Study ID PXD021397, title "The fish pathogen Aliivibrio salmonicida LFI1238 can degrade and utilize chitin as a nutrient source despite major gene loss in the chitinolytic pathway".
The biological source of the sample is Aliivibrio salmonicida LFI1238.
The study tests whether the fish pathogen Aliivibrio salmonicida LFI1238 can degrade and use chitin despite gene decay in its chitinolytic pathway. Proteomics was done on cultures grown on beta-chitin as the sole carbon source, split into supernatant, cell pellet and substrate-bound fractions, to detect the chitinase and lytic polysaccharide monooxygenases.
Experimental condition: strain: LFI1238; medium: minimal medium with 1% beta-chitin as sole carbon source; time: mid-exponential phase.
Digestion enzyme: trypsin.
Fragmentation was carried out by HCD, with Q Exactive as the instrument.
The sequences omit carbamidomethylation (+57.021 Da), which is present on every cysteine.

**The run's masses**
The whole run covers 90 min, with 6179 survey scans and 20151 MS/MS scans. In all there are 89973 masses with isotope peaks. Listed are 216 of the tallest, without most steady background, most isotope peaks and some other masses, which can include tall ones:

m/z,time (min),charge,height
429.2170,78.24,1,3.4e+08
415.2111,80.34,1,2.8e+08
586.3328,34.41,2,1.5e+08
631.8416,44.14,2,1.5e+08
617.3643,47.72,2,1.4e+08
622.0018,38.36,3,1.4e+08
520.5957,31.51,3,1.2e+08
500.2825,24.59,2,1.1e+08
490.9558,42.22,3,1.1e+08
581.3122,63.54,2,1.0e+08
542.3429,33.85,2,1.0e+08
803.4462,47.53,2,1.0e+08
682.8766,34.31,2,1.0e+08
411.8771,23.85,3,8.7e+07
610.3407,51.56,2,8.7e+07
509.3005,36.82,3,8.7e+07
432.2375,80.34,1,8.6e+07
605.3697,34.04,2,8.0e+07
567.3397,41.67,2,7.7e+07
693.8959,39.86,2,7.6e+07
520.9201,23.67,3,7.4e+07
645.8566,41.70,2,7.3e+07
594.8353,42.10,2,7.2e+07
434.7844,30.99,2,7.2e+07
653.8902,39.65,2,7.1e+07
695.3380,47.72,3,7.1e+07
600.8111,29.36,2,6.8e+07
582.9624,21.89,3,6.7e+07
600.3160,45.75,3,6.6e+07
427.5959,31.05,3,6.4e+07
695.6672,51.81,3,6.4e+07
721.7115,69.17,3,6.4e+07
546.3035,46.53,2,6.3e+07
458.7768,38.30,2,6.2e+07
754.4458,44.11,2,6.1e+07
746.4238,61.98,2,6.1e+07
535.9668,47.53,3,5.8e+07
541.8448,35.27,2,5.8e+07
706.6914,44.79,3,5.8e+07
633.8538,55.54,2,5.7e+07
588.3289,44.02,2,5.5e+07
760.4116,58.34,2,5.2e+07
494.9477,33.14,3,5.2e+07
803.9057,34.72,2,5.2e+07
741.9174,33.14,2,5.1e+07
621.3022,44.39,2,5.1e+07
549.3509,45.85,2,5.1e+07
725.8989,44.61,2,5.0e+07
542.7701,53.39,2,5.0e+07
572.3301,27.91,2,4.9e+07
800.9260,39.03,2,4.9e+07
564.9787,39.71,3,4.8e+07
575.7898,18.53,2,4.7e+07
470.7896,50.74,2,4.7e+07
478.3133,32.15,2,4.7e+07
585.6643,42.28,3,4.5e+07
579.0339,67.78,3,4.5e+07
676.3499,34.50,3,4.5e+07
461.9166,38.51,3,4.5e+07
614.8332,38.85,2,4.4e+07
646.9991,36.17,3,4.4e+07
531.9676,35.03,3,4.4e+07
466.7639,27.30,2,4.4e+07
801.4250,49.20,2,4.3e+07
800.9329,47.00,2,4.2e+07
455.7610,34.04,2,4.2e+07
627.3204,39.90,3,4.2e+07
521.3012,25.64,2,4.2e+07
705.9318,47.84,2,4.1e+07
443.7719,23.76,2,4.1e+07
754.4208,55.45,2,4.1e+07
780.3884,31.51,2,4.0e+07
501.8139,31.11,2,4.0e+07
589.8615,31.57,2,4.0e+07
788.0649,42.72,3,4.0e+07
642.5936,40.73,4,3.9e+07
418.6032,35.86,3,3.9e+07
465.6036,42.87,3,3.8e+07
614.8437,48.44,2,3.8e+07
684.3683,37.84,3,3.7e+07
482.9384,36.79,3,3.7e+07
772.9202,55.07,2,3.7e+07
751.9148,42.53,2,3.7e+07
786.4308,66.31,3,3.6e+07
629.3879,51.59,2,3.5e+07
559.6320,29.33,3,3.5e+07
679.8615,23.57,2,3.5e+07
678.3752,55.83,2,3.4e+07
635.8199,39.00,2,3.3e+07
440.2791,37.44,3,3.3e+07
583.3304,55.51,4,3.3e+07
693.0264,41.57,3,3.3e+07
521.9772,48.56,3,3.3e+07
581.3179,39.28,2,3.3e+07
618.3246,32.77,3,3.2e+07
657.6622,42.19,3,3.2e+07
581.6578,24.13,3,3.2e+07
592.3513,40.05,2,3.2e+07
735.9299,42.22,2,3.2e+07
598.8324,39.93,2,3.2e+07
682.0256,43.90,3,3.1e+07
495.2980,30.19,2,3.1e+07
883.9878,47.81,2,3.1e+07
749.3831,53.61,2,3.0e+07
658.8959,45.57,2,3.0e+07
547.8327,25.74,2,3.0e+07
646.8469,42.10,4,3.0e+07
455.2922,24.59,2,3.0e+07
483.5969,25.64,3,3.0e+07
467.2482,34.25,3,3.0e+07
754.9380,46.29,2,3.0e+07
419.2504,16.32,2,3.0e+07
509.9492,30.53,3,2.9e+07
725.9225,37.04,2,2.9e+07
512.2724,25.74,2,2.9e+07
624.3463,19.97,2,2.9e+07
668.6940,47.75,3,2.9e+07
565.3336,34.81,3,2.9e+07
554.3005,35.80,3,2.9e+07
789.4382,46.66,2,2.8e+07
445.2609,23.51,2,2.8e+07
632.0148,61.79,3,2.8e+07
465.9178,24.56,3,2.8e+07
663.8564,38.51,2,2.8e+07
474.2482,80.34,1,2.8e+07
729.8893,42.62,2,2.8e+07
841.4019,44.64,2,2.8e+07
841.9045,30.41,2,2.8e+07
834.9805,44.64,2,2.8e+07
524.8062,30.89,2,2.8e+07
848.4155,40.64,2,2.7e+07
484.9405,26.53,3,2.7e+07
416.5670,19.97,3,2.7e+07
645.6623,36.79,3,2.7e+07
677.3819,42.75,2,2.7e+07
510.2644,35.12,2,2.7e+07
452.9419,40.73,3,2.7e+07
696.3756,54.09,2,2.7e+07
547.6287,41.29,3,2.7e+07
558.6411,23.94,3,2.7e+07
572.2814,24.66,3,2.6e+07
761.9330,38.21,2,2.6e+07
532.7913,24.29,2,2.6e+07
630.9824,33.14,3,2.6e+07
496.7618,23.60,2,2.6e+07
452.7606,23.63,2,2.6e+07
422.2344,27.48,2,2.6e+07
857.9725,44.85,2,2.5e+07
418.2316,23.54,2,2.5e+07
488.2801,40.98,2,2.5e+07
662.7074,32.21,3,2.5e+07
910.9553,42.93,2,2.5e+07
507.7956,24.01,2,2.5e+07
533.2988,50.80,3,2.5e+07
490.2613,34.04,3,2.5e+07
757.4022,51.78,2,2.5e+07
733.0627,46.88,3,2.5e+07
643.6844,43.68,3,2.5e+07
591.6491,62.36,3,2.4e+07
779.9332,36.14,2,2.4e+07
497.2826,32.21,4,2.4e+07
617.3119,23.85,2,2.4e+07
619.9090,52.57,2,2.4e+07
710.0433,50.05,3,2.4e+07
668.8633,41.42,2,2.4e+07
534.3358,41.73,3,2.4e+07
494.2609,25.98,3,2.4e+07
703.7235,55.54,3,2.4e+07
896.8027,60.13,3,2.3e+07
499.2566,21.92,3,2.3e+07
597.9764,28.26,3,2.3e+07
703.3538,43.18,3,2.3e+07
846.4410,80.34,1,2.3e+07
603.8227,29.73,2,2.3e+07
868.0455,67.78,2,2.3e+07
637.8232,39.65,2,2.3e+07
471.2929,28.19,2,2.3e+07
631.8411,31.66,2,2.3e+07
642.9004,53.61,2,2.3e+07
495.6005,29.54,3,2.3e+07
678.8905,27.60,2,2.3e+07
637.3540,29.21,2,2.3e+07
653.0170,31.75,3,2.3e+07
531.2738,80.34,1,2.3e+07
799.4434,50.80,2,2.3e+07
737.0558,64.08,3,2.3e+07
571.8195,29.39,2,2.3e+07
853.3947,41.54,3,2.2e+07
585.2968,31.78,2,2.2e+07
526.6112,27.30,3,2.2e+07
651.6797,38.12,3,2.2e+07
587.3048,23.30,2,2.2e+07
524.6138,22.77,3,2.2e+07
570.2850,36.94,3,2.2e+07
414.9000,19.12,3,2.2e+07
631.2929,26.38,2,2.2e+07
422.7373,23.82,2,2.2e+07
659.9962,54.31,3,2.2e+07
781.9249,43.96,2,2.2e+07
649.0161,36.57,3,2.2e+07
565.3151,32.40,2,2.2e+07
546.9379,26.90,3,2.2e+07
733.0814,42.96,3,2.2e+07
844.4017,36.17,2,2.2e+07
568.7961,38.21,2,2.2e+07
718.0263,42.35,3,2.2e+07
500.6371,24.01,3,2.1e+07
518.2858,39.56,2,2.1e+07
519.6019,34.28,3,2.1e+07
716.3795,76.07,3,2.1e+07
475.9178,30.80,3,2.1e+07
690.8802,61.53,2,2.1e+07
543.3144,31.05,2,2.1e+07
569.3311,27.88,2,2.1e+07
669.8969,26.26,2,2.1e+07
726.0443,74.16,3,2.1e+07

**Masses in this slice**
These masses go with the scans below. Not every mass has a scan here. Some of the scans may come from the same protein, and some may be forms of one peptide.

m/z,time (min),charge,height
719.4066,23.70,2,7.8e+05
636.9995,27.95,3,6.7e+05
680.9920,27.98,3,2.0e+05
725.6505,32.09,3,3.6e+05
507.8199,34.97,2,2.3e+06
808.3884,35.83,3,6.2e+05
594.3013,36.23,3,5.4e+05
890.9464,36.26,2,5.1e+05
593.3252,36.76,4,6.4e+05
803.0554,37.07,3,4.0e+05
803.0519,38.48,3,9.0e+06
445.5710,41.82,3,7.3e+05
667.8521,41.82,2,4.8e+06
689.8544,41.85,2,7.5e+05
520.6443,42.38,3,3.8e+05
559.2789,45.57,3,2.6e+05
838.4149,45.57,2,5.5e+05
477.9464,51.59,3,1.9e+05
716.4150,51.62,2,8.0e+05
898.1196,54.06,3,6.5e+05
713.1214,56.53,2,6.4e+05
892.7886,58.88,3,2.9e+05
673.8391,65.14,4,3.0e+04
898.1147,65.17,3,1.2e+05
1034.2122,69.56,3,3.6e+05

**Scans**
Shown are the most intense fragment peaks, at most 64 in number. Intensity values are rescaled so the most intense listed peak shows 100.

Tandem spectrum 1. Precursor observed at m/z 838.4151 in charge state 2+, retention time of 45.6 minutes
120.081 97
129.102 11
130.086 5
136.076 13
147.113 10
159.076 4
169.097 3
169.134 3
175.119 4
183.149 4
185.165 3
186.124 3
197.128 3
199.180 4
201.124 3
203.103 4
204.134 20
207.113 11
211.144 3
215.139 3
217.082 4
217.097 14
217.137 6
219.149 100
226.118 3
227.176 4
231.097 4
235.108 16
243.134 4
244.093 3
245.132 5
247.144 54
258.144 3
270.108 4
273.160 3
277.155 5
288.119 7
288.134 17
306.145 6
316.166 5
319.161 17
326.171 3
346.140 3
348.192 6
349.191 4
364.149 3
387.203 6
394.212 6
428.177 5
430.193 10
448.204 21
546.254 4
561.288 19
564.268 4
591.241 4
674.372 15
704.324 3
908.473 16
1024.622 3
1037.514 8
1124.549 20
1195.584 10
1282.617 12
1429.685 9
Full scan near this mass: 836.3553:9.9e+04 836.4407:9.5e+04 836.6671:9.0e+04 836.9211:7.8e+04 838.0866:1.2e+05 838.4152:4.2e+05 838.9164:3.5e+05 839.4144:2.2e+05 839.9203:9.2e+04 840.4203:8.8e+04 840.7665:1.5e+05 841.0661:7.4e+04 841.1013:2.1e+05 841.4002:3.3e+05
Best hit: FVFSASEAYLIEDGK - 99%
Protein: Protein TldD (tldD, B6EM94)
Assigned peaks:
| m/z | ion |
|---|---|
| 147.113 | y(1) |
| 204.134 | y(2) |
| 319.161 | y(3) |
| 448.204 | y(4) |
| 561.288 | y(5) |
| 674.372 | y(6) |
| 908.473 | y(8) |
| 1037.514 | y(9) |
| 1124.549 | y(10) |
| 1195.584 | y(11) |
| 1282.617 | y(12) |
| 1429.685 | y(13) |
| 247.144 | b(2) |
| 394.212 | b(3) |
| 129.102 | y(1)-H2O |
| 130.086 | y(1)-NH3 |
| 186.124 | y(2)-H2O |
| 430.193 | y(4)-H2O |
| 219.149 | a(2) |
| 159.076 | internal-SA |
| 199.180 | internal-LI-CO |
| 207.113 | internal-FS-CO |
| 215.139 | internal-IE-CO |
| 217.082 | internal-SE |
| 217.097 | internal-FS-H2O |
| 227.176 | internal-LI |
| 235.108 | internal-FS |
| 243.134 | internal-IE |
| 270.108 | internal-ASE-H2O |
| 277.155 | internal-YL |
| 288.119 | internal-ASE |
| 288.134 | internal-FSA-H2O |
| 306.145 | internal-FSA |
| 346.140 | internal-EAY-H2O |
| 348.192 | internal-AYL |
| 364.149 | internal-EAY |
| 120.081 | Imm-F |
| 136.076 | Imm-Y |

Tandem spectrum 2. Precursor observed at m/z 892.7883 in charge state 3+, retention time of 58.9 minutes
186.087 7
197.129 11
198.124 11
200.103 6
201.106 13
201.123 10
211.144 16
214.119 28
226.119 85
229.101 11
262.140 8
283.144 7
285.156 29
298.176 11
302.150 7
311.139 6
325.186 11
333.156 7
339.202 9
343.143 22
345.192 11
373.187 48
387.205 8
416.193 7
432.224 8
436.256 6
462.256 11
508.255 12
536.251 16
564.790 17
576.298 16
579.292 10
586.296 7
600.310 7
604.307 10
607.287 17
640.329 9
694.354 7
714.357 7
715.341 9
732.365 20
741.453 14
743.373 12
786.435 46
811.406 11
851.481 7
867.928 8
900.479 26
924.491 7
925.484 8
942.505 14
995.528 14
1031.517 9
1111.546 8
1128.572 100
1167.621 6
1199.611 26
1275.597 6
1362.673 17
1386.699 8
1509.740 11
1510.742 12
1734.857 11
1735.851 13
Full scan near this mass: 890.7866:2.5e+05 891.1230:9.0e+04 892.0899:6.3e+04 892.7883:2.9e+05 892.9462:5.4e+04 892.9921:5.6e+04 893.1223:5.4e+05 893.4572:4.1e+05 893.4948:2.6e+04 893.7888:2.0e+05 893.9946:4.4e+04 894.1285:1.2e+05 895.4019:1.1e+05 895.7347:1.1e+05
Best hit: VNAFTAQPIPQFYAPMNPLNSLDK - 99%
Protein: Protein TldD (tldD, B6EM94)
Assigned peaks:
| m/z | ion |
|---|---|
| 262.140 | y(2) |
| 462.256 | y(4) |
| 576.298 | y(5) |
| 345.192 | y(6) 2+ |
| 786.435 | y(7) |
| 900.479 | y(8) |
| 1031.517 | y(9) |
| 1128.572 | y(10) |
| 564.790 | y(10) 2+ |
| 1199.611 | y(11) |
| 600.310 | y(11) 2+ |
| 1362.673 | y(12) |
| 1509.740 | y(13) |
| 1734.857 | y(15) |
| 867.928 | y(15) 2+ |
| 214.119 | b(2) |
| 285.156 | b(3) |
| 432.224 | b(4) |
| 604.307 | b(6) |
| 732.365 | b(7) |
| 942.505 | b(9) |
| 1167.621 | b(11) |
| 1111.546 | y(10)-NH3 |
| 586.296 | b(6)-H2O |
| 714.357 | b(7)-H2O |
| 715.341 | b(7)-NH3 |
| 811.406 | b(8)-H2O |
| 924.491 | b(9)-H2O |
| 925.484 | b(9)-NH3 |
| 186.087 | internal-NA |
| 198.124 | internal-QP-CO |
| 200.103 | internal-AQ |
| 201.106 | internal-PM-CO |
| 201.123 | internal-SL |
| 211.144 | internal-PI |
| 226.119 | internal-QP |
| 229.101 | internal-PM |
| 283.144 | internal-FY-CO |
| 311.139 | internal-FY |
| 325.186 | internal-NPL |
| 333.156 | internal-NAF |
| 339.202 | internal-QPI |
| 343.143 | internal-PMN |
| 373.187 | internal-PQF |
| 436.256 | internal-QPIP |
| 536.251 | internal-PQFY |
| 607.287 | internal-PQFYA |
| 640.329 | internal-PLNSLD |
| 1510.742 | y(13) isotope |
| 1735.851 | y(15) isotope |

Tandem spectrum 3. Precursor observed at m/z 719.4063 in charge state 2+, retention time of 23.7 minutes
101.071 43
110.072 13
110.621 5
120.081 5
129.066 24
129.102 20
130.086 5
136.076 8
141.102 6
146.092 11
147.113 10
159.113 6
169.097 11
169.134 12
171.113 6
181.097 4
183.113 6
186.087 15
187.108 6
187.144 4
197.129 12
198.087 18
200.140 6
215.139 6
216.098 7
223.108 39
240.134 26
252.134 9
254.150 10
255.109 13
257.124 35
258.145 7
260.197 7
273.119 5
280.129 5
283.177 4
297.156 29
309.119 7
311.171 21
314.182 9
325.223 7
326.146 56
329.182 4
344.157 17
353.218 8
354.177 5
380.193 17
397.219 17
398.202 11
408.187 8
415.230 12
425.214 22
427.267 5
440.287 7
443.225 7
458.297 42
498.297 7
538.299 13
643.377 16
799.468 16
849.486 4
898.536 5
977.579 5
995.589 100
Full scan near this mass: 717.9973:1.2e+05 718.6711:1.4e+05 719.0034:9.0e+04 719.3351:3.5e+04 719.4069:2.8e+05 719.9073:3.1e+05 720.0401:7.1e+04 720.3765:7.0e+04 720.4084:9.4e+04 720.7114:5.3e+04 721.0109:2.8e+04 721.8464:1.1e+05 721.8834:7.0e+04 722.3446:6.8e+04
Best hit: AGQSVPVGVGQPTLK - 99%
Protein: Protein TldD (tldD, B6EM94)
Assigned peaks:
| m/z | ion |
|---|---|
| 147.113 | y(1) |
| 260.197 | y(2) |
| 458.297 | y(4) |
| 643.377 | y(6) |
| 799.468 | y(8) |
| 898.536 | y(9) |
| 995.589 | y(10) |
| 498.297 | y(10) 2+ |
| 129.066 | b(2) |
| 257.124 | b(3) |
| 344.157 | b(4) |
| 443.225 | b(5) |
| 129.102 | y(1)-H2O |
| 130.086 | y(1)-NH3 |
| 440.287 | y(4)-H2O |
| 977.579 | y(10)-H2O |
| 326.146 | b(4)-H2O |
| 425.214 | b(5)-H2O |
| 101.071 | a(2) |
| 415.230 | a(5) |
| 159.113 | internal-SV-CO |
| 169.097 | internal-SV-H2O |
| 169.134 | internal-VP-CO |
| 186.087 | internal-GQ |
| 187.108 | internal-SV |
| 187.144 | internal-TL-CO |
| 197.129 | internal-VP |
| 198.087 | internal-QS-H2O |
| 215.139 | internal-TL |
| 216.098 | internal-QS |
| 254.150 | internal-PVG |
| 255.109 | internal-GQS-H2O |
| 273.119 | internal-GQS |
| 353.218 | internal-VPVG |
| 538.299 | internal-PVGVGQ |

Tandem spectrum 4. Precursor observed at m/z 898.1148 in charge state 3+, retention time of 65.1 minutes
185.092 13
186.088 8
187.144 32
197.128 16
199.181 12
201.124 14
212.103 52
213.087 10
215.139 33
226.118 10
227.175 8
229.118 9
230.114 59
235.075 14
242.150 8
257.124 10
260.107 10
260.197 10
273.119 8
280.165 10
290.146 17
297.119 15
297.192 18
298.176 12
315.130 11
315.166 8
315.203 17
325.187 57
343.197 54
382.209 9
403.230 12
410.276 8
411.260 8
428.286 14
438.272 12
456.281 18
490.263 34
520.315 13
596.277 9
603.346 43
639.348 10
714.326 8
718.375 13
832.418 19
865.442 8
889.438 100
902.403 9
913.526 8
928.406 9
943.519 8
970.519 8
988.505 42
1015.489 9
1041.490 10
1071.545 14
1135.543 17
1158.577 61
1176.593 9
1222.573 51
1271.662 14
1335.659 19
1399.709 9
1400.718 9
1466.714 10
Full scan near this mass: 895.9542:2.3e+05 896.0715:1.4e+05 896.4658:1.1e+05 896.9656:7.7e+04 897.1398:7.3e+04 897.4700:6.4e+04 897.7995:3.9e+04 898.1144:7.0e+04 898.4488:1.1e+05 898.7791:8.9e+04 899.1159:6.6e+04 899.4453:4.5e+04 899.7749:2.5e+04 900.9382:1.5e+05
Best hit: GATLIGSGIEAMQQISM[+15.9949]VGNDLSLDR - 99%
Protein: Protein TldD (tldD, B6EM94)
Assigned peaks:
| m/z | ion |
|---|---|
| 290.146 | y(2) |
| 403.230 | y(3) |
| 490.263 | y(4) |
| 603.346 | y(5) |
| 718.375 | y(6) |
| 832.418 | y(7) |
| 889.438 | y(8) |
| 988.505 | y(9) |
| 1135.543 | y(10) |
| 1222.573 | y(11) |
| 1335.659 | y(12) |
| 230.114 | b(3) |
| 343.197 | b(4) |
| 456.281 | b(5) |
| 970.519 | b(11) |
| 273.119 | y(2)-NH3 |
| 1071.545 | y(10)-CH4SO |
| 1158.577 | y(11)-CH4SO |
| 1271.662 | y(12)-CH4SO |
| 1399.709 | y(13)-CH4SO |
| 212.103 | b(3)-H2O |
| 325.187 | b(4)-H2O |
| 438.272 | b(5)-H2O |
| 639.348 | b(8)-H2O |
| 315.203 | a(4) |
| 428.286 | a(5) |
| 187.144 | internal-TL-CO |
| 197.128 | internal-TL-H2O |
| 199.181 | internal-LI-CO |
| 201.124 | internal-IS |
| 215.139 | internal-TL |
| 227.175 | internal-LI |
| 229.118 | internal-DL |
| 235.075 | internal-SM[+15.9949] |
| 242.150 | internal-QI |
| 257.124 | internal-QQ |
| 260.107 | internal-MQ |
| 315.166 | internal-IGSG |
| 1400.718 | y(13)-CH4SO isotope |

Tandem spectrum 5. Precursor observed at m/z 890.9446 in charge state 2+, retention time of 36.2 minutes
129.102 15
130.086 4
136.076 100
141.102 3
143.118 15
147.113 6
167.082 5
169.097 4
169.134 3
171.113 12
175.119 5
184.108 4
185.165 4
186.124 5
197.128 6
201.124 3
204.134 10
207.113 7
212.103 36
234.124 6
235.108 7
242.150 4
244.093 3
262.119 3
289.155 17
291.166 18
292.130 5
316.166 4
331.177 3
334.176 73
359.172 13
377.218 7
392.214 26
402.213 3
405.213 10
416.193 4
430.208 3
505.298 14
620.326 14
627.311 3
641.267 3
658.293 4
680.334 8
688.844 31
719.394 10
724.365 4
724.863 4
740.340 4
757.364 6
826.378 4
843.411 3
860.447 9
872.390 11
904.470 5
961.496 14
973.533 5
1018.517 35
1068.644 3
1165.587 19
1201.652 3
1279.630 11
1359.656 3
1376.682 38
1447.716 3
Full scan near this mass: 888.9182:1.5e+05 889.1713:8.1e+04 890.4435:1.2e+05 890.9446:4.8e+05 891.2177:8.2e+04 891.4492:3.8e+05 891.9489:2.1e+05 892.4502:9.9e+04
Best hit: GIYAPNFGGGQVDITSGK - 99%
Protein: Protein TldD (tldD, B6EM94)
Assigned peaks:
| m/z | ion |
|---|---|
| 147.113 | y(1) |
| 204.134 | y(2) |
| 291.166 | y(3) |
| 392.214 | y(4) |
| 505.298 | y(5) |
| 620.326 | y(6) |
| 719.394 | y(7) |
| 904.470 | y(9) |
| 961.496 | y(10) |
| 1018.517 | y(11) |
| 1165.587 | y(12) |
| 1279.630 | y(13) |
| 1376.682 | y(14) |
| 688.844 | y(14) 2+ |
| 1447.716 | y(15) |
| 724.365 | y(15) 2+ |
| 171.113 | b(2) |
| 334.176 | b(3) |
| 405.213 | b(4) |
| 129.102 | y(1)-H2O |
| 130.086 | y(1)-NH3 |
| 186.124 | y(2)-H2O |
| 1359.656 | y(14)-NH3 |
| 680.334 | y(14)-NH3 2+ |
| 316.166 | b(3)-H2O |
| 143.118 | a(2) |
| 377.218 | a(4) |
| 141.102 | internal-AP-CO |
| 169.097 | internal-AP |
| 184.108 | internal-PN-CO |
| 207.113 | internal-YA-CO |
| 212.103 | internal-PN |
| 234.124 | internal-NF-CO |
| 235.108 | internal-YA |
| 262.119 | internal-NF |
| 359.172 | internal-PNF |
| 416.193 | internal-PNFG |
| 430.208 | internal-APNF |
| 136.076 | Imm-Y |
| 724.863 | y(15) 2+ isotope |

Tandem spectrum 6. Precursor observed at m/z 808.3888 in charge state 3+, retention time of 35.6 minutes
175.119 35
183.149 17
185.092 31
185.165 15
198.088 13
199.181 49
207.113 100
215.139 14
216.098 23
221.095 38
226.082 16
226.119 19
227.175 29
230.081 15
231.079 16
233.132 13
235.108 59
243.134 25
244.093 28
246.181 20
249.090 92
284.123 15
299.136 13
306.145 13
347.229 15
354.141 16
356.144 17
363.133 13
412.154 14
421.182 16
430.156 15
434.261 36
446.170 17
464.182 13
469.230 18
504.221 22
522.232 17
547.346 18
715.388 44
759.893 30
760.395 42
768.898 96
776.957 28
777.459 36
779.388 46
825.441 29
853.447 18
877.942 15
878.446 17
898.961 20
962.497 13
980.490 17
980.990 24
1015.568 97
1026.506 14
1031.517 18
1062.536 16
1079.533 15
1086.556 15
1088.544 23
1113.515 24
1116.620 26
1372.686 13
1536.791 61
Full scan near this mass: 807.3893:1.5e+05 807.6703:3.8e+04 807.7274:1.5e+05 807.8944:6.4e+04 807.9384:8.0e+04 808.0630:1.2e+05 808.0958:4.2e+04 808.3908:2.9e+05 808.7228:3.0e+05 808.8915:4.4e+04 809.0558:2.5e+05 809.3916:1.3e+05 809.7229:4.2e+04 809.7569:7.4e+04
Best hit: M[+15.9949]TNTYM[+15.9949]LPGEHTPEEIISTVK - 99%
Protein: Protein TldD (tldD, B6EM94)
Assigned peaks:
| m/z | ion |
|---|---|
| 246.181 | y(2) |
| 347.229 | y(3) |
| 434.261 | y(4) |
| 547.346 | y(5) |
| 1015.568 | y(9) |
| 1116.620 | y(10) |
| 1536.791 | y(14) |
| 768.898 | y(14) 2+ |
| 825.441 | y(15) 2+ |
| 898.961 | y(16) 2+ |
| 980.490 | y(17) 2+ |
| 249.090 | b(2) |
| 363.133 | b(3) |
| 464.182 | b(4) |
| 759.893 | y(14)-H2O 2+ |
| 185.092 | b(2)-CH4SO |
| 231.079 | b(2)-H2O |
| 299.136 | b(3)-CH4SO |
| 446.170 | b(4)-H2O |
| 221.095 | a(2) |
| 198.088 | internal-TN-H2O |
| 199.181 | internal-II-CO |
| 215.139 | internal-EI-CO |
| 216.098 | internal-TN |
| 227.175 | internal-II |
| 243.134 | internal-EI |
| 284.123 | internal-PGE |
| 356.144 | internal-PEE |
| 412.154 | internal-TYM[+15.9949] |
| 421.182 | internal-PGEH |
| 469.230 | internal-PEEI |
| 522.232 | internal-PGEHT |
| 760.395 | y(14)-H2O 2+ isotope |
| 980.990 | y(17) 2+ isotope |

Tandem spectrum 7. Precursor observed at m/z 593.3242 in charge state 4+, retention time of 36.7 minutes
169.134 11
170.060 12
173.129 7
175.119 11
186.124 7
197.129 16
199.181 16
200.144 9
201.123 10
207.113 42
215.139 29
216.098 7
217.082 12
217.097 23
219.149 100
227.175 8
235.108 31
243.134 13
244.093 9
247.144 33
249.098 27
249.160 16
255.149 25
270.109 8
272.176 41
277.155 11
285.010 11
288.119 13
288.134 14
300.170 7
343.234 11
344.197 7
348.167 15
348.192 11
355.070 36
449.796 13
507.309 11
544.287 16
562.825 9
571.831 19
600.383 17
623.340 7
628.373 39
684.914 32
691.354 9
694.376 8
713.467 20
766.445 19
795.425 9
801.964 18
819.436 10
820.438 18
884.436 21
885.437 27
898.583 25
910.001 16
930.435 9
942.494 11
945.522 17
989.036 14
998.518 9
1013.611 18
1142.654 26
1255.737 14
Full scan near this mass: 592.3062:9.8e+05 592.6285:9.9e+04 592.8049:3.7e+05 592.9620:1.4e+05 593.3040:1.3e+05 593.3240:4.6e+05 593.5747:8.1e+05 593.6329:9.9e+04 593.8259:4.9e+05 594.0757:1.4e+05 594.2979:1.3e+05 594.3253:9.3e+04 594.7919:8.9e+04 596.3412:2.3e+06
Against scan 1, this peptide measures about 694.45 Da heavier. Recurring here: scan 1's b(2). Shifted by that mass: that scan's y(2) to 898.583 (y(8) here), y(3) to 1013.611 (y(9) here), y(4) to 1142.654 (y(10) here), y(5) to 1255.737 (y(11) here).
Best hit: FVFSASEAYLIEDGKITRPVK - 99%
Protein: Protein TldD (tldD, B6EM94)
Assigned peaks:
| m/z | ion |
|---|---|
| 343.234 | y(3) |
| 600.383 | y(5) |
| 713.467 | y(6) |
| 898.583 | y(8) |
| 449.796 | y(8) 2+ |
| 1013.611 | y(9) |
| 507.309 | y(9) 2+ |
| 1142.654 | y(10) |
| 571.831 | y(10) 2+ |
| 1255.737 | y(11) |
| 628.373 | y(11) 2+ |
| 684.914 | y(12) 2+ |
| 766.445 | y(13) 2+ |
| 801.964 | y(14) 2+ |
| 910.001 | y(16) 2+ |
| 945.522 | y(17) 2+ |
| 989.036 | y(18) 2+ |
| 247.144 | b(2) |
| 562.825 | y(10)-H2O 2+ |
| 219.149 | a(2) |
| 169.134 | internal-PV-CO |
| 186.124 | internal-GK |
| 197.129 | internal-PV |
| 199.181 | internal-LI-CO |
| 207.113 | internal-FS-CO |
| 215.139 | internal-IT |
| 217.082 | internal-SE |
| 217.097 | internal-FS-H2O |
| 227.175 | internal-LI |
| 235.108 | internal-FS |
| 243.134 | internal-IE |
| 249.160 | internal-YL-CO |
| 270.109 | internal-ASE-H2O |
| 277.155 | internal-YL |
| 288.119 | internal-ASE |
| 348.192 | internal-AYL |

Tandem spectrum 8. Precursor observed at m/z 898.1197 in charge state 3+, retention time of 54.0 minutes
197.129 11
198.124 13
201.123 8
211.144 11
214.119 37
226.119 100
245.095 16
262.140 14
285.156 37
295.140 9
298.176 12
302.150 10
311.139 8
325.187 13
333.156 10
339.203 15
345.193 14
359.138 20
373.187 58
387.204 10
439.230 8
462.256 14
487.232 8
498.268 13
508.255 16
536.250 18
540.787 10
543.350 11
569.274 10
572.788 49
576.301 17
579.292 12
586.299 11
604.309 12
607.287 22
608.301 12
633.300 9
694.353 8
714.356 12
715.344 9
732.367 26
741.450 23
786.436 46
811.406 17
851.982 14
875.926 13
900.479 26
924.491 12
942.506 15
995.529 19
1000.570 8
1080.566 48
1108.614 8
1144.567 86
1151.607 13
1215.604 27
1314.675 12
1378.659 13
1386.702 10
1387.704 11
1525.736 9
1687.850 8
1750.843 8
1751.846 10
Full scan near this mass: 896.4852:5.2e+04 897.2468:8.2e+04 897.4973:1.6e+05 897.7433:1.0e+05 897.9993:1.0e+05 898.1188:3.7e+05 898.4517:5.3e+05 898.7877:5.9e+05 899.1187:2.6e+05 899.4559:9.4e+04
Relative to scan 2, this peptide measures about 15.99 Da heavier. Recurring here: that scan's b(7), b(9), y(2), y(4), y(5), y(6) 2+, y(7) and y(8). Shifted by that mass, divided by the ion's charge: that scan's y(10) to 1144.567, y(10) 2+ to 572.788, y(11) to 1215.604, y(11) 2+ to 608.301, y(12) to 1378.659.
Best hit: VNAFTAQPIPQFYAPM[+15.9949]NPLNSLDK - 99%
Protein: Protein TldD (tldD, B6EM94)
Assigned peaks:
| m/z | ion |
|---|---|
| 262.140 | y(2) |
| 462.256 | y(4) |
| 576.301 | y(5) |
| 345.193 | y(6) 2+ |
| 786.436 | y(7) |
| 900.479 | y(8) |
| 1144.567 | y(10) |
| 572.788 | y(10) 2+ |
| 1215.604 | y(11) |
| 608.301 | y(11) 2+ |
| 1378.659 | y(12) |
| 1525.736 | y(13) |
| 1750.843 | y(15) |
| 875.926 | y(15) 2+ |
| 214.119 | b(2) |
| 285.156 | b(3) |
| 604.309 | b(6) |
| 732.367 | b(7) |
| 942.506 | b(9) |
| 1314.675 | b(12) |
| 1080.566 | y(10)-CH4SO |
| 540.787 | y(10)-CH4SO 2+ |
| 1151.607 | y(11)-CH4SO |
| 586.299 | b(6)-H2O |
| 714.356 | b(7)-H2O |
| 715.344 | b(7)-NH3 |
| 811.406 | b(8)-H2O |
| 924.491 | b(9)-H2O |
| 198.124 | internal-QP-CO |
| 201.123 | internal-SL |
| 211.144 | internal-PI |
| 226.119 | internal-QP |
| 245.095 | internal-PM[+15.9949] |
| 311.139 | internal-FY |
| 325.187 | internal-NPL |
| 333.156 | internal-NAF |
| 339.203 | internal-QPI |
| 359.138 | internal-PM[+15.9949]N |
| 373.187 | internal-PQF |
| 439.230 | internal-NPLN |
| 536.250 | internal-PQFY |
| 569.274 | internal-PM[+15.9949]NPL |
| 607.287 | internal-PQFYA |
| 1751.846 | y(15) isotope |

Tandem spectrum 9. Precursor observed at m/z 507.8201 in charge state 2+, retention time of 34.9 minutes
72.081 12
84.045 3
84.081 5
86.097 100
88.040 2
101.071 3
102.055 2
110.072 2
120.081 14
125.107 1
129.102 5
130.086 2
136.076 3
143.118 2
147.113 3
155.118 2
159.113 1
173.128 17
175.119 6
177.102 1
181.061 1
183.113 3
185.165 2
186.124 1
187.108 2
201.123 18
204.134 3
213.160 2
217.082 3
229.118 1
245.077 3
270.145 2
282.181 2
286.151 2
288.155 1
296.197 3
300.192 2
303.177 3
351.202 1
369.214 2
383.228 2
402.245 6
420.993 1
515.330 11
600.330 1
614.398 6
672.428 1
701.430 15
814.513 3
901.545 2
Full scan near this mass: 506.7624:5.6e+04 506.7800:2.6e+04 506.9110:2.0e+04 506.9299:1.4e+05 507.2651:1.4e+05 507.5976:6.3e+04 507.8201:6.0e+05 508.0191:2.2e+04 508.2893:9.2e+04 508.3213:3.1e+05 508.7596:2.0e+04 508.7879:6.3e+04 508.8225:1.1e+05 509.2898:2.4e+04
Best hit: LSISVLVQR - 99%
Protein: Protein TldD (tldD, B6EM94)
Assigned peaks:
| m/z | ion |
|---|---|
| 175.119 | y(1) |
| 303.177 | y(2) |
| 402.245 | y(3) |
| 515.330 | y(4) |
| 614.398 | y(5) |
| 701.430 | y(6) |
| 814.513 | y(7) |
| 901.545 | y(8) |
| 201.123 | b(2) |
| 286.151 | y(2)-NH3 |
| 183.113 | b(2)-H2O |
| 296.197 | b(3)-H2O |
| 383.228 | b(4)-H2O |
| 173.128 | a(2) |
| 159.113 | internal-SV-CO |
| 185.165 | internal-VL-CO |
| 187.108 | internal-SV |
| 213.160 | internal-VL |
| 270.145 | internal-SIS-H2O |
| 282.181 | internal-ISV-H2O |
| 288.155 | internal-SIS |
| 300.192 | internal-ISV |
| 72.081 | Imm-V |
| 84.045 | Imm-Q-NH3 |
| 86.097 | Imm-L/I |
| 101.071 | Imm-Q |

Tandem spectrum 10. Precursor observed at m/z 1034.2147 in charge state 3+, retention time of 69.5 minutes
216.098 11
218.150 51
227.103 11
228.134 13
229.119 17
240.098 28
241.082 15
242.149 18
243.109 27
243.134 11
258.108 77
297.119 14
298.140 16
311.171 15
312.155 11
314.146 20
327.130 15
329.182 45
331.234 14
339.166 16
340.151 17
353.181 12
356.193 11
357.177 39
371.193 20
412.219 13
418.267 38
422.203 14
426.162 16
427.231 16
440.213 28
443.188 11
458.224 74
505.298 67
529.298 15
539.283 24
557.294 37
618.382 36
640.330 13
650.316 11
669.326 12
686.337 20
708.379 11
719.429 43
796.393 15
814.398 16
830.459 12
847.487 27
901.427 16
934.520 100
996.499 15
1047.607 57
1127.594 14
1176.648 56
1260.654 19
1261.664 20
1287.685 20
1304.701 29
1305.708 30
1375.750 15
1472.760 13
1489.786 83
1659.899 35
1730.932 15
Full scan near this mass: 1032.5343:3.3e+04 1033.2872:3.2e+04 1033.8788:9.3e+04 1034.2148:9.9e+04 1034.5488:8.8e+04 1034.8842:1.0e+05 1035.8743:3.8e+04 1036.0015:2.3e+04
Best hit: SLQEVEQSLLNQAGIGQQELSQTLSSIAK as its M+1 isotope - 98%
Protein: Protein TldD (tldD, B6EM94)
Assigned peaks:
| m/z | ion |
|---|---|
| 218.150 | y(2) |
| 331.234 | y(3) |
| 418.267 | y(4) |
| 505.298 | y(5) |
| 618.382 | y(6) |
| 719.429 | y(7) |
| 847.487 | y(8) |
| 934.520 | y(9) |
| 1047.607 | y(10) |
| 1176.648 | y(11) |
| 1304.701 | y(12) |
| 1489.786 | y(14) |
| 1659.899 | y(16) |
| 1730.932 | y(17) |
| 329.182 | b(3) |
| 458.224 | b(4) |
| 557.294 | b(5) |
| 686.337 | b(6) |
| 814.398 | b(7) |
| 901.427 | b(8) |
| 1127.594 | b(10) |
| 1287.685 | y(12)-NH3 |
| 708.379 | y(13)-NH3 2+ |
| 1472.760 | y(14)-NH3 |
| 311.171 | b(3)-H2O |
| 312.155 | b(3)-NH3 |
| 440.213 | b(4)-H2O |
| 539.283 | b(5)-H2O |
| 996.499 | b(9)-H2O |
| 529.298 | a(5) |
| 216.098 | internal-QS |
| 228.134 | internal-LN |
| 229.119 | internal-EV |
| 240.098 | internal-QE-H2O |
| 242.149 | internal-LQ |
| 243.109 | internal-NQ |
| 243.134 | internal-EL |
| 258.108 | internal-QE |
| 314.146 | internal-NQA |
| 339.166 | internal-QEV-H2O |
| 353.181 | internal-LQE-H2O |
| 356.193 | internal-LNQ |
| 357.177 | internal-QEV |
| 371.193 | internal-LQE |
| 427.231 | internal-LNQA |
| 443.188 | internal-GQQE |
| 1305.708 | y(12) isotope |

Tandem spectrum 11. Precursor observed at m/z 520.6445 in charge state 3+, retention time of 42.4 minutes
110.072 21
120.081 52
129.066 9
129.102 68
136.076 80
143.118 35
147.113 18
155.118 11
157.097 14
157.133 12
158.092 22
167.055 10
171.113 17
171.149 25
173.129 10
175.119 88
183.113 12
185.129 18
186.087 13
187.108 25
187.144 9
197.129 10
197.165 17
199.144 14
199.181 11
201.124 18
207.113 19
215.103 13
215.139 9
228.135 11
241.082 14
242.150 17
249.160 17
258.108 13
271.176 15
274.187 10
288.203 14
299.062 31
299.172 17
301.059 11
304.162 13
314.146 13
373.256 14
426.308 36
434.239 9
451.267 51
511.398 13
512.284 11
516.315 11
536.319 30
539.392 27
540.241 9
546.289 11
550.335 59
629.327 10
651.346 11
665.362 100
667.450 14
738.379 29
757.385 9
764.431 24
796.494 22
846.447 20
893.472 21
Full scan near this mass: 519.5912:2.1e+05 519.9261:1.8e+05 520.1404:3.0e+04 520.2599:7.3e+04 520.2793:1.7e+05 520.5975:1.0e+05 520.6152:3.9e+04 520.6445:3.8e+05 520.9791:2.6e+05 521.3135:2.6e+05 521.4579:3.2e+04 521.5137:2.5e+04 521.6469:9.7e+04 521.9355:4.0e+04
Best hit: KIALLQEVDVYIR - 99%
Protein: Protein TldD (tldD, B6EM94)
Assigned peaks:
| m/z | ion |
|---|---|
| 175.119 | y(1) |
| 288.203 | y(2) |
| 451.267 | y(3) |
| 550.335 | y(4) |
| 665.362 | y(5) |
| 764.431 | y(6) |
| 893.472 | y(7) |
| 426.308 | b(4) |
| 539.392 | b(5) |
| 667.450 | b(6) |
| 796.494 | b(7) |
| 158.092 | y(1)-NH3 |
| 271.176 | y(2)-NH3 |
| 434.239 | y(3)-NH3 |
| 511.398 | a(5) |
| 157.133 | internal-IA-CO |
| 185.129 | internal-IA |
| 187.108 | internal-VD-CO |
| 215.103 | internal-VD |
| 242.150 | internal-LQ |
| 258.108 | internal-QE |
| 136.076 | Imm-Y |
Probable second peptide in the scan: NALYEEVSDYVVR/3 at m/z 519.59, with b(2) 186.087, y(2) 274.187, b(3) 299.172, y(3) 373.256, y(4) 536.319, y(5) 651.346, y(6) 738.379

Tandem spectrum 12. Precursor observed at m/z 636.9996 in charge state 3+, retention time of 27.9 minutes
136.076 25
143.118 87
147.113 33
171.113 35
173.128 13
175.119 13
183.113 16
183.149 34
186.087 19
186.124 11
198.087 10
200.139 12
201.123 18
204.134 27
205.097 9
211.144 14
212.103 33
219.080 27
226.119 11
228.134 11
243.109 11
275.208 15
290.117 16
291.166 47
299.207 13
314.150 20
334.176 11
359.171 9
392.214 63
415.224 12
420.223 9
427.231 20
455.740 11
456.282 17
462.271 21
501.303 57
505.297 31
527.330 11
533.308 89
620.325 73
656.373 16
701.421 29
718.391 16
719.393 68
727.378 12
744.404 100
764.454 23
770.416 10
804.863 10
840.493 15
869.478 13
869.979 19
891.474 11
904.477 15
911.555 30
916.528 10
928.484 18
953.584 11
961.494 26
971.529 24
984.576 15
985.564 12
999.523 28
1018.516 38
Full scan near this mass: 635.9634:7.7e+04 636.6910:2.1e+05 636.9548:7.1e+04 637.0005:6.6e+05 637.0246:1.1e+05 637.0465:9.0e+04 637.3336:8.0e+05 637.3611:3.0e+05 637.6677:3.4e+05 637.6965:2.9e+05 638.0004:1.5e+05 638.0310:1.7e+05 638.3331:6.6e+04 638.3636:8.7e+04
Compared with scan 5, the neutral mass is about 128.10 Da heavier. Recurring here: scan 5's y(3), y(4), y(5), y(6), y(7), y(9), y(10) and y(11). Shifted by that mass: that scan's b(2) to 299.207 (b(3) here), b(3) to 462.271 (b(4) here), b(4) to 533.308 (b(5) here).
Best hit: KGIYAPNFGGGQVDITSGK - 99%
Protein: Protein TldD (tldD, B6EM94)
Assigned peaks:
| m/z | ion |
|---|---|
| 147.113 | y(1) |
| 204.134 | y(2) |
| 291.166 | y(3) |
| 392.214 | y(4) |
| 505.297 | y(5) |
| 620.325 | y(6) |
| 719.393 | y(7) |
| 904.477 | y(9) |
| 961.494 | y(10) |
| 1018.516 | y(11) |
| 186.124 | b(2) |
| 299.207 | b(3) |
| 462.271 | b(4) |
| 533.308 | b(5) |
| 744.404 | b(7) |
| 891.474 | b(8) |
| 415.224 | y(8)-H2O 2+ |
| 727.378 | b(7)-NH3 |
| 143.118 | internal-GI-CO |
| 171.113 | internal-GI |
| 186.087 | internal-GQ |
| 200.139 | internal-QV-CO |
| 205.097 | internal-FG |
| 212.103 | internal-PN |
| 228.134 | internal-QV |
| 243.109 | internal-GGQ |
| 334.176 | internal-GIY |
| 359.171 | internal-PNF |
| 136.076 | Imm-Y |
Probable second peptide in the scan: RGLTVENTGAPITVPVGTK/3 at m/z 637.36, with y(5) 501.303, b(5) 527.330, b(6) 656.373, y(7) 701.421, b(7) 770.416, y(9) 911.555, b(9) 928.484, b(10) 999.523

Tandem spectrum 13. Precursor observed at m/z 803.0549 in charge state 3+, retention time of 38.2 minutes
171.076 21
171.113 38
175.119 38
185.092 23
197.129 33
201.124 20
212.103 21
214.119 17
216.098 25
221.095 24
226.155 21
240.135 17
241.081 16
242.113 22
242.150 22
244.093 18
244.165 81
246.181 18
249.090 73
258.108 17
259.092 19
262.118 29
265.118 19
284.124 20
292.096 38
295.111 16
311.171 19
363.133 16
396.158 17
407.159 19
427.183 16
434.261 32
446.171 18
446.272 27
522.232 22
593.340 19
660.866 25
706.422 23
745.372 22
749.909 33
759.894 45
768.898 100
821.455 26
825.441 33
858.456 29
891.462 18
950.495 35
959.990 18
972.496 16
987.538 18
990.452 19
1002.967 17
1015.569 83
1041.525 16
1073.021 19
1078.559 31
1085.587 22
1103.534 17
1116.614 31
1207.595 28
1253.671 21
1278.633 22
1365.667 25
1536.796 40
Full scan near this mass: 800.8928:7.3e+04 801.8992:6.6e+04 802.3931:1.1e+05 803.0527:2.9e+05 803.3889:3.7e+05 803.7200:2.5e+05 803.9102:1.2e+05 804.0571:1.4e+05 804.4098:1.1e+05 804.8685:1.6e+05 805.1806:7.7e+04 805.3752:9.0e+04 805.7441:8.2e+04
Relative to scan 6, the neutral mass is about 16.00 Da lighter. Recurring here: scan 6's b(3), y(2), y(4), y(9), y(10), y(14), y(14) 2+ and y(15) 2+. Moved by the same mass, divided by the ion's charge: that scan's y(17) 2+ to 972.496.
Best hit: M[+15.9949]TNTYMLPGEHTPEEIISTVK - 99%
Protein: Protein TldD (tldD, B6EM94)
Assigned peaks:
| m/z | ion |
|---|---|
| 246.181 | y(2) |
| 434.261 | y(4) |
| 1015.569 | y(9) |
| 1116.614 | y(10) |
| 1253.671 | y(11) |
| 1536.796 | y(14) |
| 768.898 | y(14) 2+ |
| 825.441 | y(15) 2+ |
| 972.496 | y(17) 2+ |
| 249.090 | b(2) |
| 363.133 | b(3) |
| 759.894 | y(14)-H2O 2+ |
| 185.092 | b(2)-CH4SO |
| 446.171 | b(4)-H2O |
| 221.095 | a(2) |
| 284.124 | internal-PGE |
| 396.158 | internal-TYM |
| 522.232 | internal-PGEHT |

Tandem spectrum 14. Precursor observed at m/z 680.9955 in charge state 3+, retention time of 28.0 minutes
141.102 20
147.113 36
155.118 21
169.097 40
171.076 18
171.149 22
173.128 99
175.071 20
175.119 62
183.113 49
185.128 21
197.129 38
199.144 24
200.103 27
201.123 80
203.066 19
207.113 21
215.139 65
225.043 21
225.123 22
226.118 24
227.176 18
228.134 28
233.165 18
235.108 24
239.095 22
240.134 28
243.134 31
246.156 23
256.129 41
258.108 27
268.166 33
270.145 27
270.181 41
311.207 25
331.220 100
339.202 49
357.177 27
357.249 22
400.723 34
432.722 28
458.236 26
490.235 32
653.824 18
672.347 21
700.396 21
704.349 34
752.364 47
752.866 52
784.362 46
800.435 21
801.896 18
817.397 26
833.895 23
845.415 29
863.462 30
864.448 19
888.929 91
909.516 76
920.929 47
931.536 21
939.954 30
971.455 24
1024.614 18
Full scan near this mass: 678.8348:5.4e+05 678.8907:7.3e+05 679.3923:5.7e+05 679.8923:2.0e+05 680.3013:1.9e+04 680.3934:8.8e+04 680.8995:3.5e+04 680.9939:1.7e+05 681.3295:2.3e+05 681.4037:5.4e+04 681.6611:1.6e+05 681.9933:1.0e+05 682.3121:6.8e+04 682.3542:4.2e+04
Best hit: VTSSVCTIVDDGTM[+15.9949]LDRR - 99%
Protein: Protein TldD (tldD, B6EM94)
Assigned peaks:
| m/z | ion |
|---|---|
| 175.119 | y(1) |
| 331.220 | y(2) |
| 432.722 | y(7) 2+ |
| 490.235 | y(8) 2+ |
| 653.824 | y(11) 2+ |
| 704.349 | y(12) 2+ |
| 784.362 | y(13) 2+ |
| 833.895 | y(14) 2+ |
| 920.929 | y(16) 2+ |
| 971.455 | y(17) 2+ |
| 201.123 | b(2) |
| 800.435 | y(7)-CH4SO |
| 400.723 | y(7)-CH4SO 2+ |
| 458.236 | y(8)-CH4SO 2+ |
| 672.347 | y(12)-CH4SO 2+ |
| 752.364 | y(13)-CH4SO 2+ |
| 801.896 | y(14)-CH4SO 2+ |
| 888.929 | y(16)-CH4SO 2+ |
| 183.113 | b(2)-H2O |
| 270.145 | b(3)-H2O |
| 357.177 | b(4)-H2O |
| 173.128 | a(2) |
| 752.866 | y(13)-CH4SO 2+ isotope |

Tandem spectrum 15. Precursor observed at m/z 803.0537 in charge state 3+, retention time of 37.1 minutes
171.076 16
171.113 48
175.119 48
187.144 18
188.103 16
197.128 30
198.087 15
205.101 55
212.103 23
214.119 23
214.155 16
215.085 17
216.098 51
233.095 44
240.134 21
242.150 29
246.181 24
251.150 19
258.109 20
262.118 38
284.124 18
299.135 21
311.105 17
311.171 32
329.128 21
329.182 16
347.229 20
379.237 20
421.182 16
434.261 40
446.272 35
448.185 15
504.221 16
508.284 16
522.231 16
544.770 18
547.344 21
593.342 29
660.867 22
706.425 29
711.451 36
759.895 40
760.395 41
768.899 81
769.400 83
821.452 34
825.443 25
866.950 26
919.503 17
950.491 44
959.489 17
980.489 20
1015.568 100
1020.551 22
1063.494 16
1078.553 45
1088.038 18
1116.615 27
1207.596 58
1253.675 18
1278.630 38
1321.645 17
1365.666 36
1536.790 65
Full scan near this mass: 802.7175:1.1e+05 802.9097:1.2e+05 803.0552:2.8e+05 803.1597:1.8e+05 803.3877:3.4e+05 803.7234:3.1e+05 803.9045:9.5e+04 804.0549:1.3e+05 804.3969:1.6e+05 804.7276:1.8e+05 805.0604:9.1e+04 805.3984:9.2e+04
The same precursor as scan 13. A modification may sit on another residue here, which would move the fragments between the two sites. Recurring here: scan 13's y(2), y(4), y(9), y(10), y(11), y(14), y(14) 2+ and y(15) 2+.
Best hit: MTNTYM[+15.9949]LPGEHTPEEIISTVK - 99%
Protein: Protein TldD (tldD, B6EM94)
Assigned peaks:
| m/z | ion |
|---|---|
| 246.181 | y(2) |
| 347.229 | y(3) |
| 434.261 | y(4) |
| 547.344 | y(5) |
| 1015.568 | y(9) |
| 508.284 | y(9) 2+ |
| 1116.615 | y(10) |
| 1253.675 | y(11) |
| 1536.790 | y(14) |
| 768.899 | y(14) 2+ |
| 825.443 | y(15) 2+ |
| 980.489 | y(17) 2+ |
| 1088.038 | y(19) 2+ |
| 233.095 | b(2) |
| 448.185 | b(4) |
| 759.895 | y(14)-H2O 2+ |
| 215.085 | b(2)-H2O |
| 329.128 | b(3)-H2O |
| 205.101 | a(2) |
| 284.124 | internal-PGE |
| 421.182 | internal-PGEH |
| 522.231 | internal-PGEHT |
| 760.395 | y(14)-H2O 2+ isotope |
| 769.400 | y(14) 2+ isotope |

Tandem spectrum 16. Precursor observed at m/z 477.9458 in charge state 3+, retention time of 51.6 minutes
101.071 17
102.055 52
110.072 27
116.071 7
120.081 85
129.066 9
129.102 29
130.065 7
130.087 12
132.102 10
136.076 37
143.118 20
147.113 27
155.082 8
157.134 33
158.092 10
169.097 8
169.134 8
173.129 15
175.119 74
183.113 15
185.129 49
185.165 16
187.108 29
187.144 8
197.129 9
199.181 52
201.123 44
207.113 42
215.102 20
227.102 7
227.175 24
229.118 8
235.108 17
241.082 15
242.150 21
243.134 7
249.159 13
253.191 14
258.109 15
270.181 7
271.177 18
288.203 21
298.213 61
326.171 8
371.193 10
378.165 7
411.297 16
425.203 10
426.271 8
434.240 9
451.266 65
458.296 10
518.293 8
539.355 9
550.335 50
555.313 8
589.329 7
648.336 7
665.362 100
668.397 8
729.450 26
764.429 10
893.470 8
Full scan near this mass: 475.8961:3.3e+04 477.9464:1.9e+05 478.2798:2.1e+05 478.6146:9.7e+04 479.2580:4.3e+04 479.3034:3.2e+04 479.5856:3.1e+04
Relative to scan 11, this peptide measures about 128.10 Da lighter. Shared peaks include scan 11's y(1), y(2), y(3), y(4), y(5), y(6) and y(7). Moved by the same mass: scan 11's b(4) to 298.213 (b(3) here), b(5) to 411.297 (b(4) here), b(6) to 539.355 (b(5) here), b(7) to 668.397 (b(6) here).
Best hit: IALLQEVDVYIR - 99%
Protein: Protein TldD (tldD, B6EM94)
Assigned peaks:
| m/z | ion |
|---|---|
| 175.119 | y(1) |
| 288.203 | y(2) |
| 451.266 | y(3) |
| 550.335 | y(4) |
| 665.362 | y(5) |
| 764.429 | y(6) |
| 893.470 | y(7) |
| 185.129 | b(2) |
| 298.213 | b(3) |
| 411.297 | b(4) |
| 539.355 | b(5) |
| 668.397 | b(6) |
| 158.092 | y(1)-NH3 |
| 271.177 | y(2)-NH3 |
| 434.240 | y(3)-NH3 |
| 648.336 | y(5)-NH3 |
| 157.134 | a(2) |
| 187.108 | internal-VD-CO |
| 199.181 | internal-LL-CO |
| 201.123 | internal-EV-CO |
| 215.102 | internal-VD |
| 227.175 | internal-LL |
| 229.118 | internal-EV |
| 242.150 | internal-LQ |
| 258.109 | internal-QE |
| 371.193 | internal-LQE |
| 378.165 | internal-DVY |
| 426.271 | internal-ALLQ |
| 101.071 | Imm-Q |
| 102.055 | Imm-E |
| 136.076 | Imm-Y |

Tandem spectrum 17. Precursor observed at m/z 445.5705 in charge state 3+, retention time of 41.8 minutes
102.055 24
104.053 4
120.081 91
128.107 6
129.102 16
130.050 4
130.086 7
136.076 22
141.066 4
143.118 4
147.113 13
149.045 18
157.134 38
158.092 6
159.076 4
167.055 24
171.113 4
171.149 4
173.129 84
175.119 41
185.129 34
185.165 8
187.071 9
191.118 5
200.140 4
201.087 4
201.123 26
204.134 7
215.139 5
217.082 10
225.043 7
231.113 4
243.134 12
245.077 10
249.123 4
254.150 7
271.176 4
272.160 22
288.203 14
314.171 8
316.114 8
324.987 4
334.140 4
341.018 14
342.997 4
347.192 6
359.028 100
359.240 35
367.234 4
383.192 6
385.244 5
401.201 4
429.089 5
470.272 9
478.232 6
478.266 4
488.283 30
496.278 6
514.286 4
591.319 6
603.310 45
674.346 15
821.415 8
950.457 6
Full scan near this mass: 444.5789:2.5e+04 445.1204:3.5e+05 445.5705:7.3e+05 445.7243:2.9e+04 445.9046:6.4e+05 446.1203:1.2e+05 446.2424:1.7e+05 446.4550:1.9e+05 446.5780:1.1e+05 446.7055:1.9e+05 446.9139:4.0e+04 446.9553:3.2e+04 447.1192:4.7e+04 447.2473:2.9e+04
Best hit: SIALEFADEAIR - 99%
Protein: Protein TldD (tldD, B6EM94)
Assigned peaks:
| m/z | ion |
|---|---|
| 175.119 | y(1) |
| 288.203 | y(2) |
| 359.240 | y(3) |
| 488.283 | y(4) |
| 603.310 | y(5) |
| 674.346 | y(6) |
| 821.415 | y(7) |
| 950.457 | y(8) |
| 201.123 | b(2) |
| 272.160 | b(3) |
| 385.244 | b(4) |
| 514.286 | b(5) |
| 158.092 | y(1)-NH3 |
| 271.176 | y(2)-NH3 |
| 470.272 | y(4)-H2O |
| 254.150 | b(3)-H2O |
| 367.234 | b(4)-H2O |
| 496.278 | b(5)-H2O |
| 173.129 | a(2) |
| 157.134 | internal-IA-CO |
| 159.076 | internal-AD-CO |
| 185.129 | internal-IA |
| 187.071 | internal-AD |
| 201.087 | internal-EA |
| 215.139 | internal-LE-CO |
| 217.082 | internal-DE-CO |
| 243.134 | internal-LE |
| 245.077 | internal-DE |
| 314.171 | internal-ALE |
| 316.114 | internal-ADE |
| 334.140 | internal-FAD |
| 102.055 | Imm-E |
| 120.081 | Imm-F |

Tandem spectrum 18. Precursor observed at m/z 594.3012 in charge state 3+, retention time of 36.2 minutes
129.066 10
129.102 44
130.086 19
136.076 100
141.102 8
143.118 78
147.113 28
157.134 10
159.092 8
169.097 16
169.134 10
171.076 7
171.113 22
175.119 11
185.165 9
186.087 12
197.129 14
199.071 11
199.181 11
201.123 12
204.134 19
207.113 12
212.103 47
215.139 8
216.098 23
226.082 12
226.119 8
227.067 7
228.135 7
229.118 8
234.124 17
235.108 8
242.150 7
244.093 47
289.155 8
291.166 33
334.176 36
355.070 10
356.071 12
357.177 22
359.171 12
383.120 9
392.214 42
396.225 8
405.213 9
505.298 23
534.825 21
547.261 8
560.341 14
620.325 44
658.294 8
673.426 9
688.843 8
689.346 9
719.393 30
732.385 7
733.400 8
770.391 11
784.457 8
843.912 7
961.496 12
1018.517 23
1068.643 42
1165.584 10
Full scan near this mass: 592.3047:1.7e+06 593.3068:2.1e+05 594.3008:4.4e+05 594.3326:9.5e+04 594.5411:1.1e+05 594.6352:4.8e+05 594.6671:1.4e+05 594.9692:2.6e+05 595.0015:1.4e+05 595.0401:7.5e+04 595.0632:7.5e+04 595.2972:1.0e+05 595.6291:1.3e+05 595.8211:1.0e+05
The same neutral mass as scan 5, in a different charge state and at about the same time. The peaks in common include that scan's y(4), y(5), y(6), y(7), y(10), y(11), y(12) and y(14) 2+.
Best hit: GIYAPNFGGGQVDITSGK - 99%
Protein: Protein TldD (tldD, B6EM94)
Assigned peaks:
| m/z | ion |
|---|---|
| 147.113 | y(1) |
| 204.134 | y(2) |
| 291.166 | y(3) |
| 392.214 | y(4) |
| 505.298 | y(5) |
| 620.325 | y(6) |
| 719.393 | y(7) |
| 961.496 | y(10) |
| 1018.517 | y(11) |
| 1165.584 | y(12) |
| 688.843 | y(14) 2+ |
| 171.113 | b(2) |
| 334.176 | b(3) |
| 405.213 | b(4) |
| 129.102 | y(1)-H2O |
| 130.086 | y(1)-NH3 |
| 143.118 | a(2) |
| 141.102 | internal-AP-CO |
| 169.097 | internal-AP |
| 186.087 | internal-GQ |
| 197.129 | internal-IT-H2O |
| 201.123 | internal-DI-CO |
| 207.113 | internal-YA-CO |
| 212.103 | internal-PN |
| 215.139 | internal-IT |
| 228.135 | internal-QV |
| 229.118 | internal-DI |
| 235.108 | internal-YA |
| 359.171 | internal-PNF |
| 136.076 | Imm-Y |
| 689.346 | y(14) 2+ isotope |

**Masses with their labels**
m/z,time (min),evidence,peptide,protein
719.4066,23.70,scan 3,AGQSVPVGVGQPTLK,tldD
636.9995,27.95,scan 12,KGIYAPNFGGGQVDITSGK,tldD
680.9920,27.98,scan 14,VTSSVCTIVDDGTM[+15.9949]LDRR,tldD
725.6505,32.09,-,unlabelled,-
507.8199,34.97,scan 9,LSISVLVQR,tldD
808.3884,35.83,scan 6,M[+15.9949]TNTYM[+15.9949]LPGEHTPEEIISTVK,tldD
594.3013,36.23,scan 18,GIYAPNFGGGQVDITSGK,tldD
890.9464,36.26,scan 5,GIYAPNFGGGQVDITSGK,tldD
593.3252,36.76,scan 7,FVFSASEAYLIEDGKITRPVK,tldD
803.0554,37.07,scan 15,MTNTYM[+15.9949]LPGEHTPEEIISTVK,tldD
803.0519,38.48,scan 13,M[+15.9949]TNTYMLPGEHTPEEIISTVK,tldD
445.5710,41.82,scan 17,SIALEFADEAIR,tldD
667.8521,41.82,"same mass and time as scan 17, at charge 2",SIALEFADEAIR,tldD
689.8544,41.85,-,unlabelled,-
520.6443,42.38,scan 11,KIALLQEVDVYIR,tldD
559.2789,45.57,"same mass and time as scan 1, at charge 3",FVFSASEAYLIEDGK,tldD
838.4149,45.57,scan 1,FVFSASEAYLIEDGK,tldD
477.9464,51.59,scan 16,IALLQEVDVYIR,tldD
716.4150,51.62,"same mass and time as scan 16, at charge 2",IALLQEVDVYIR,tldD
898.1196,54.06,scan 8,VNAFTAQPIPQFYAPM[+15.9949]NPLNSLDK,tldD
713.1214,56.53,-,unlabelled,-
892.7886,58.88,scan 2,VNAFTAQPIPQFYAPMNPLNSLDK,tldD
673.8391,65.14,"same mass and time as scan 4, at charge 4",GATLIGSGIEAMQQISM[+15.9949]VGNDLSLDR,tldD
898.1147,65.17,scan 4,GATLIGSGIEAMQQISM[+15.9949]VGNDLSLDR,tldD
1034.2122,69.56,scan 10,SLQEVEQSLLNQAGIGQQELSQTLSSIAK as its M+1 isotope,tldD

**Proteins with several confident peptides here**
- Scans 1, 2, 3, 4, 5, 6, 7, 8, 9, 10, 11, 12, 13, 14, 15, 16, 17 and 18: 14 peptides of Protein TldD (tldD, B6EM94). These scans cover residues 2-30, 108-131, 134-146, 185-193, 221-232, 289-306, 363-449 and 457-471 of its 481 residues.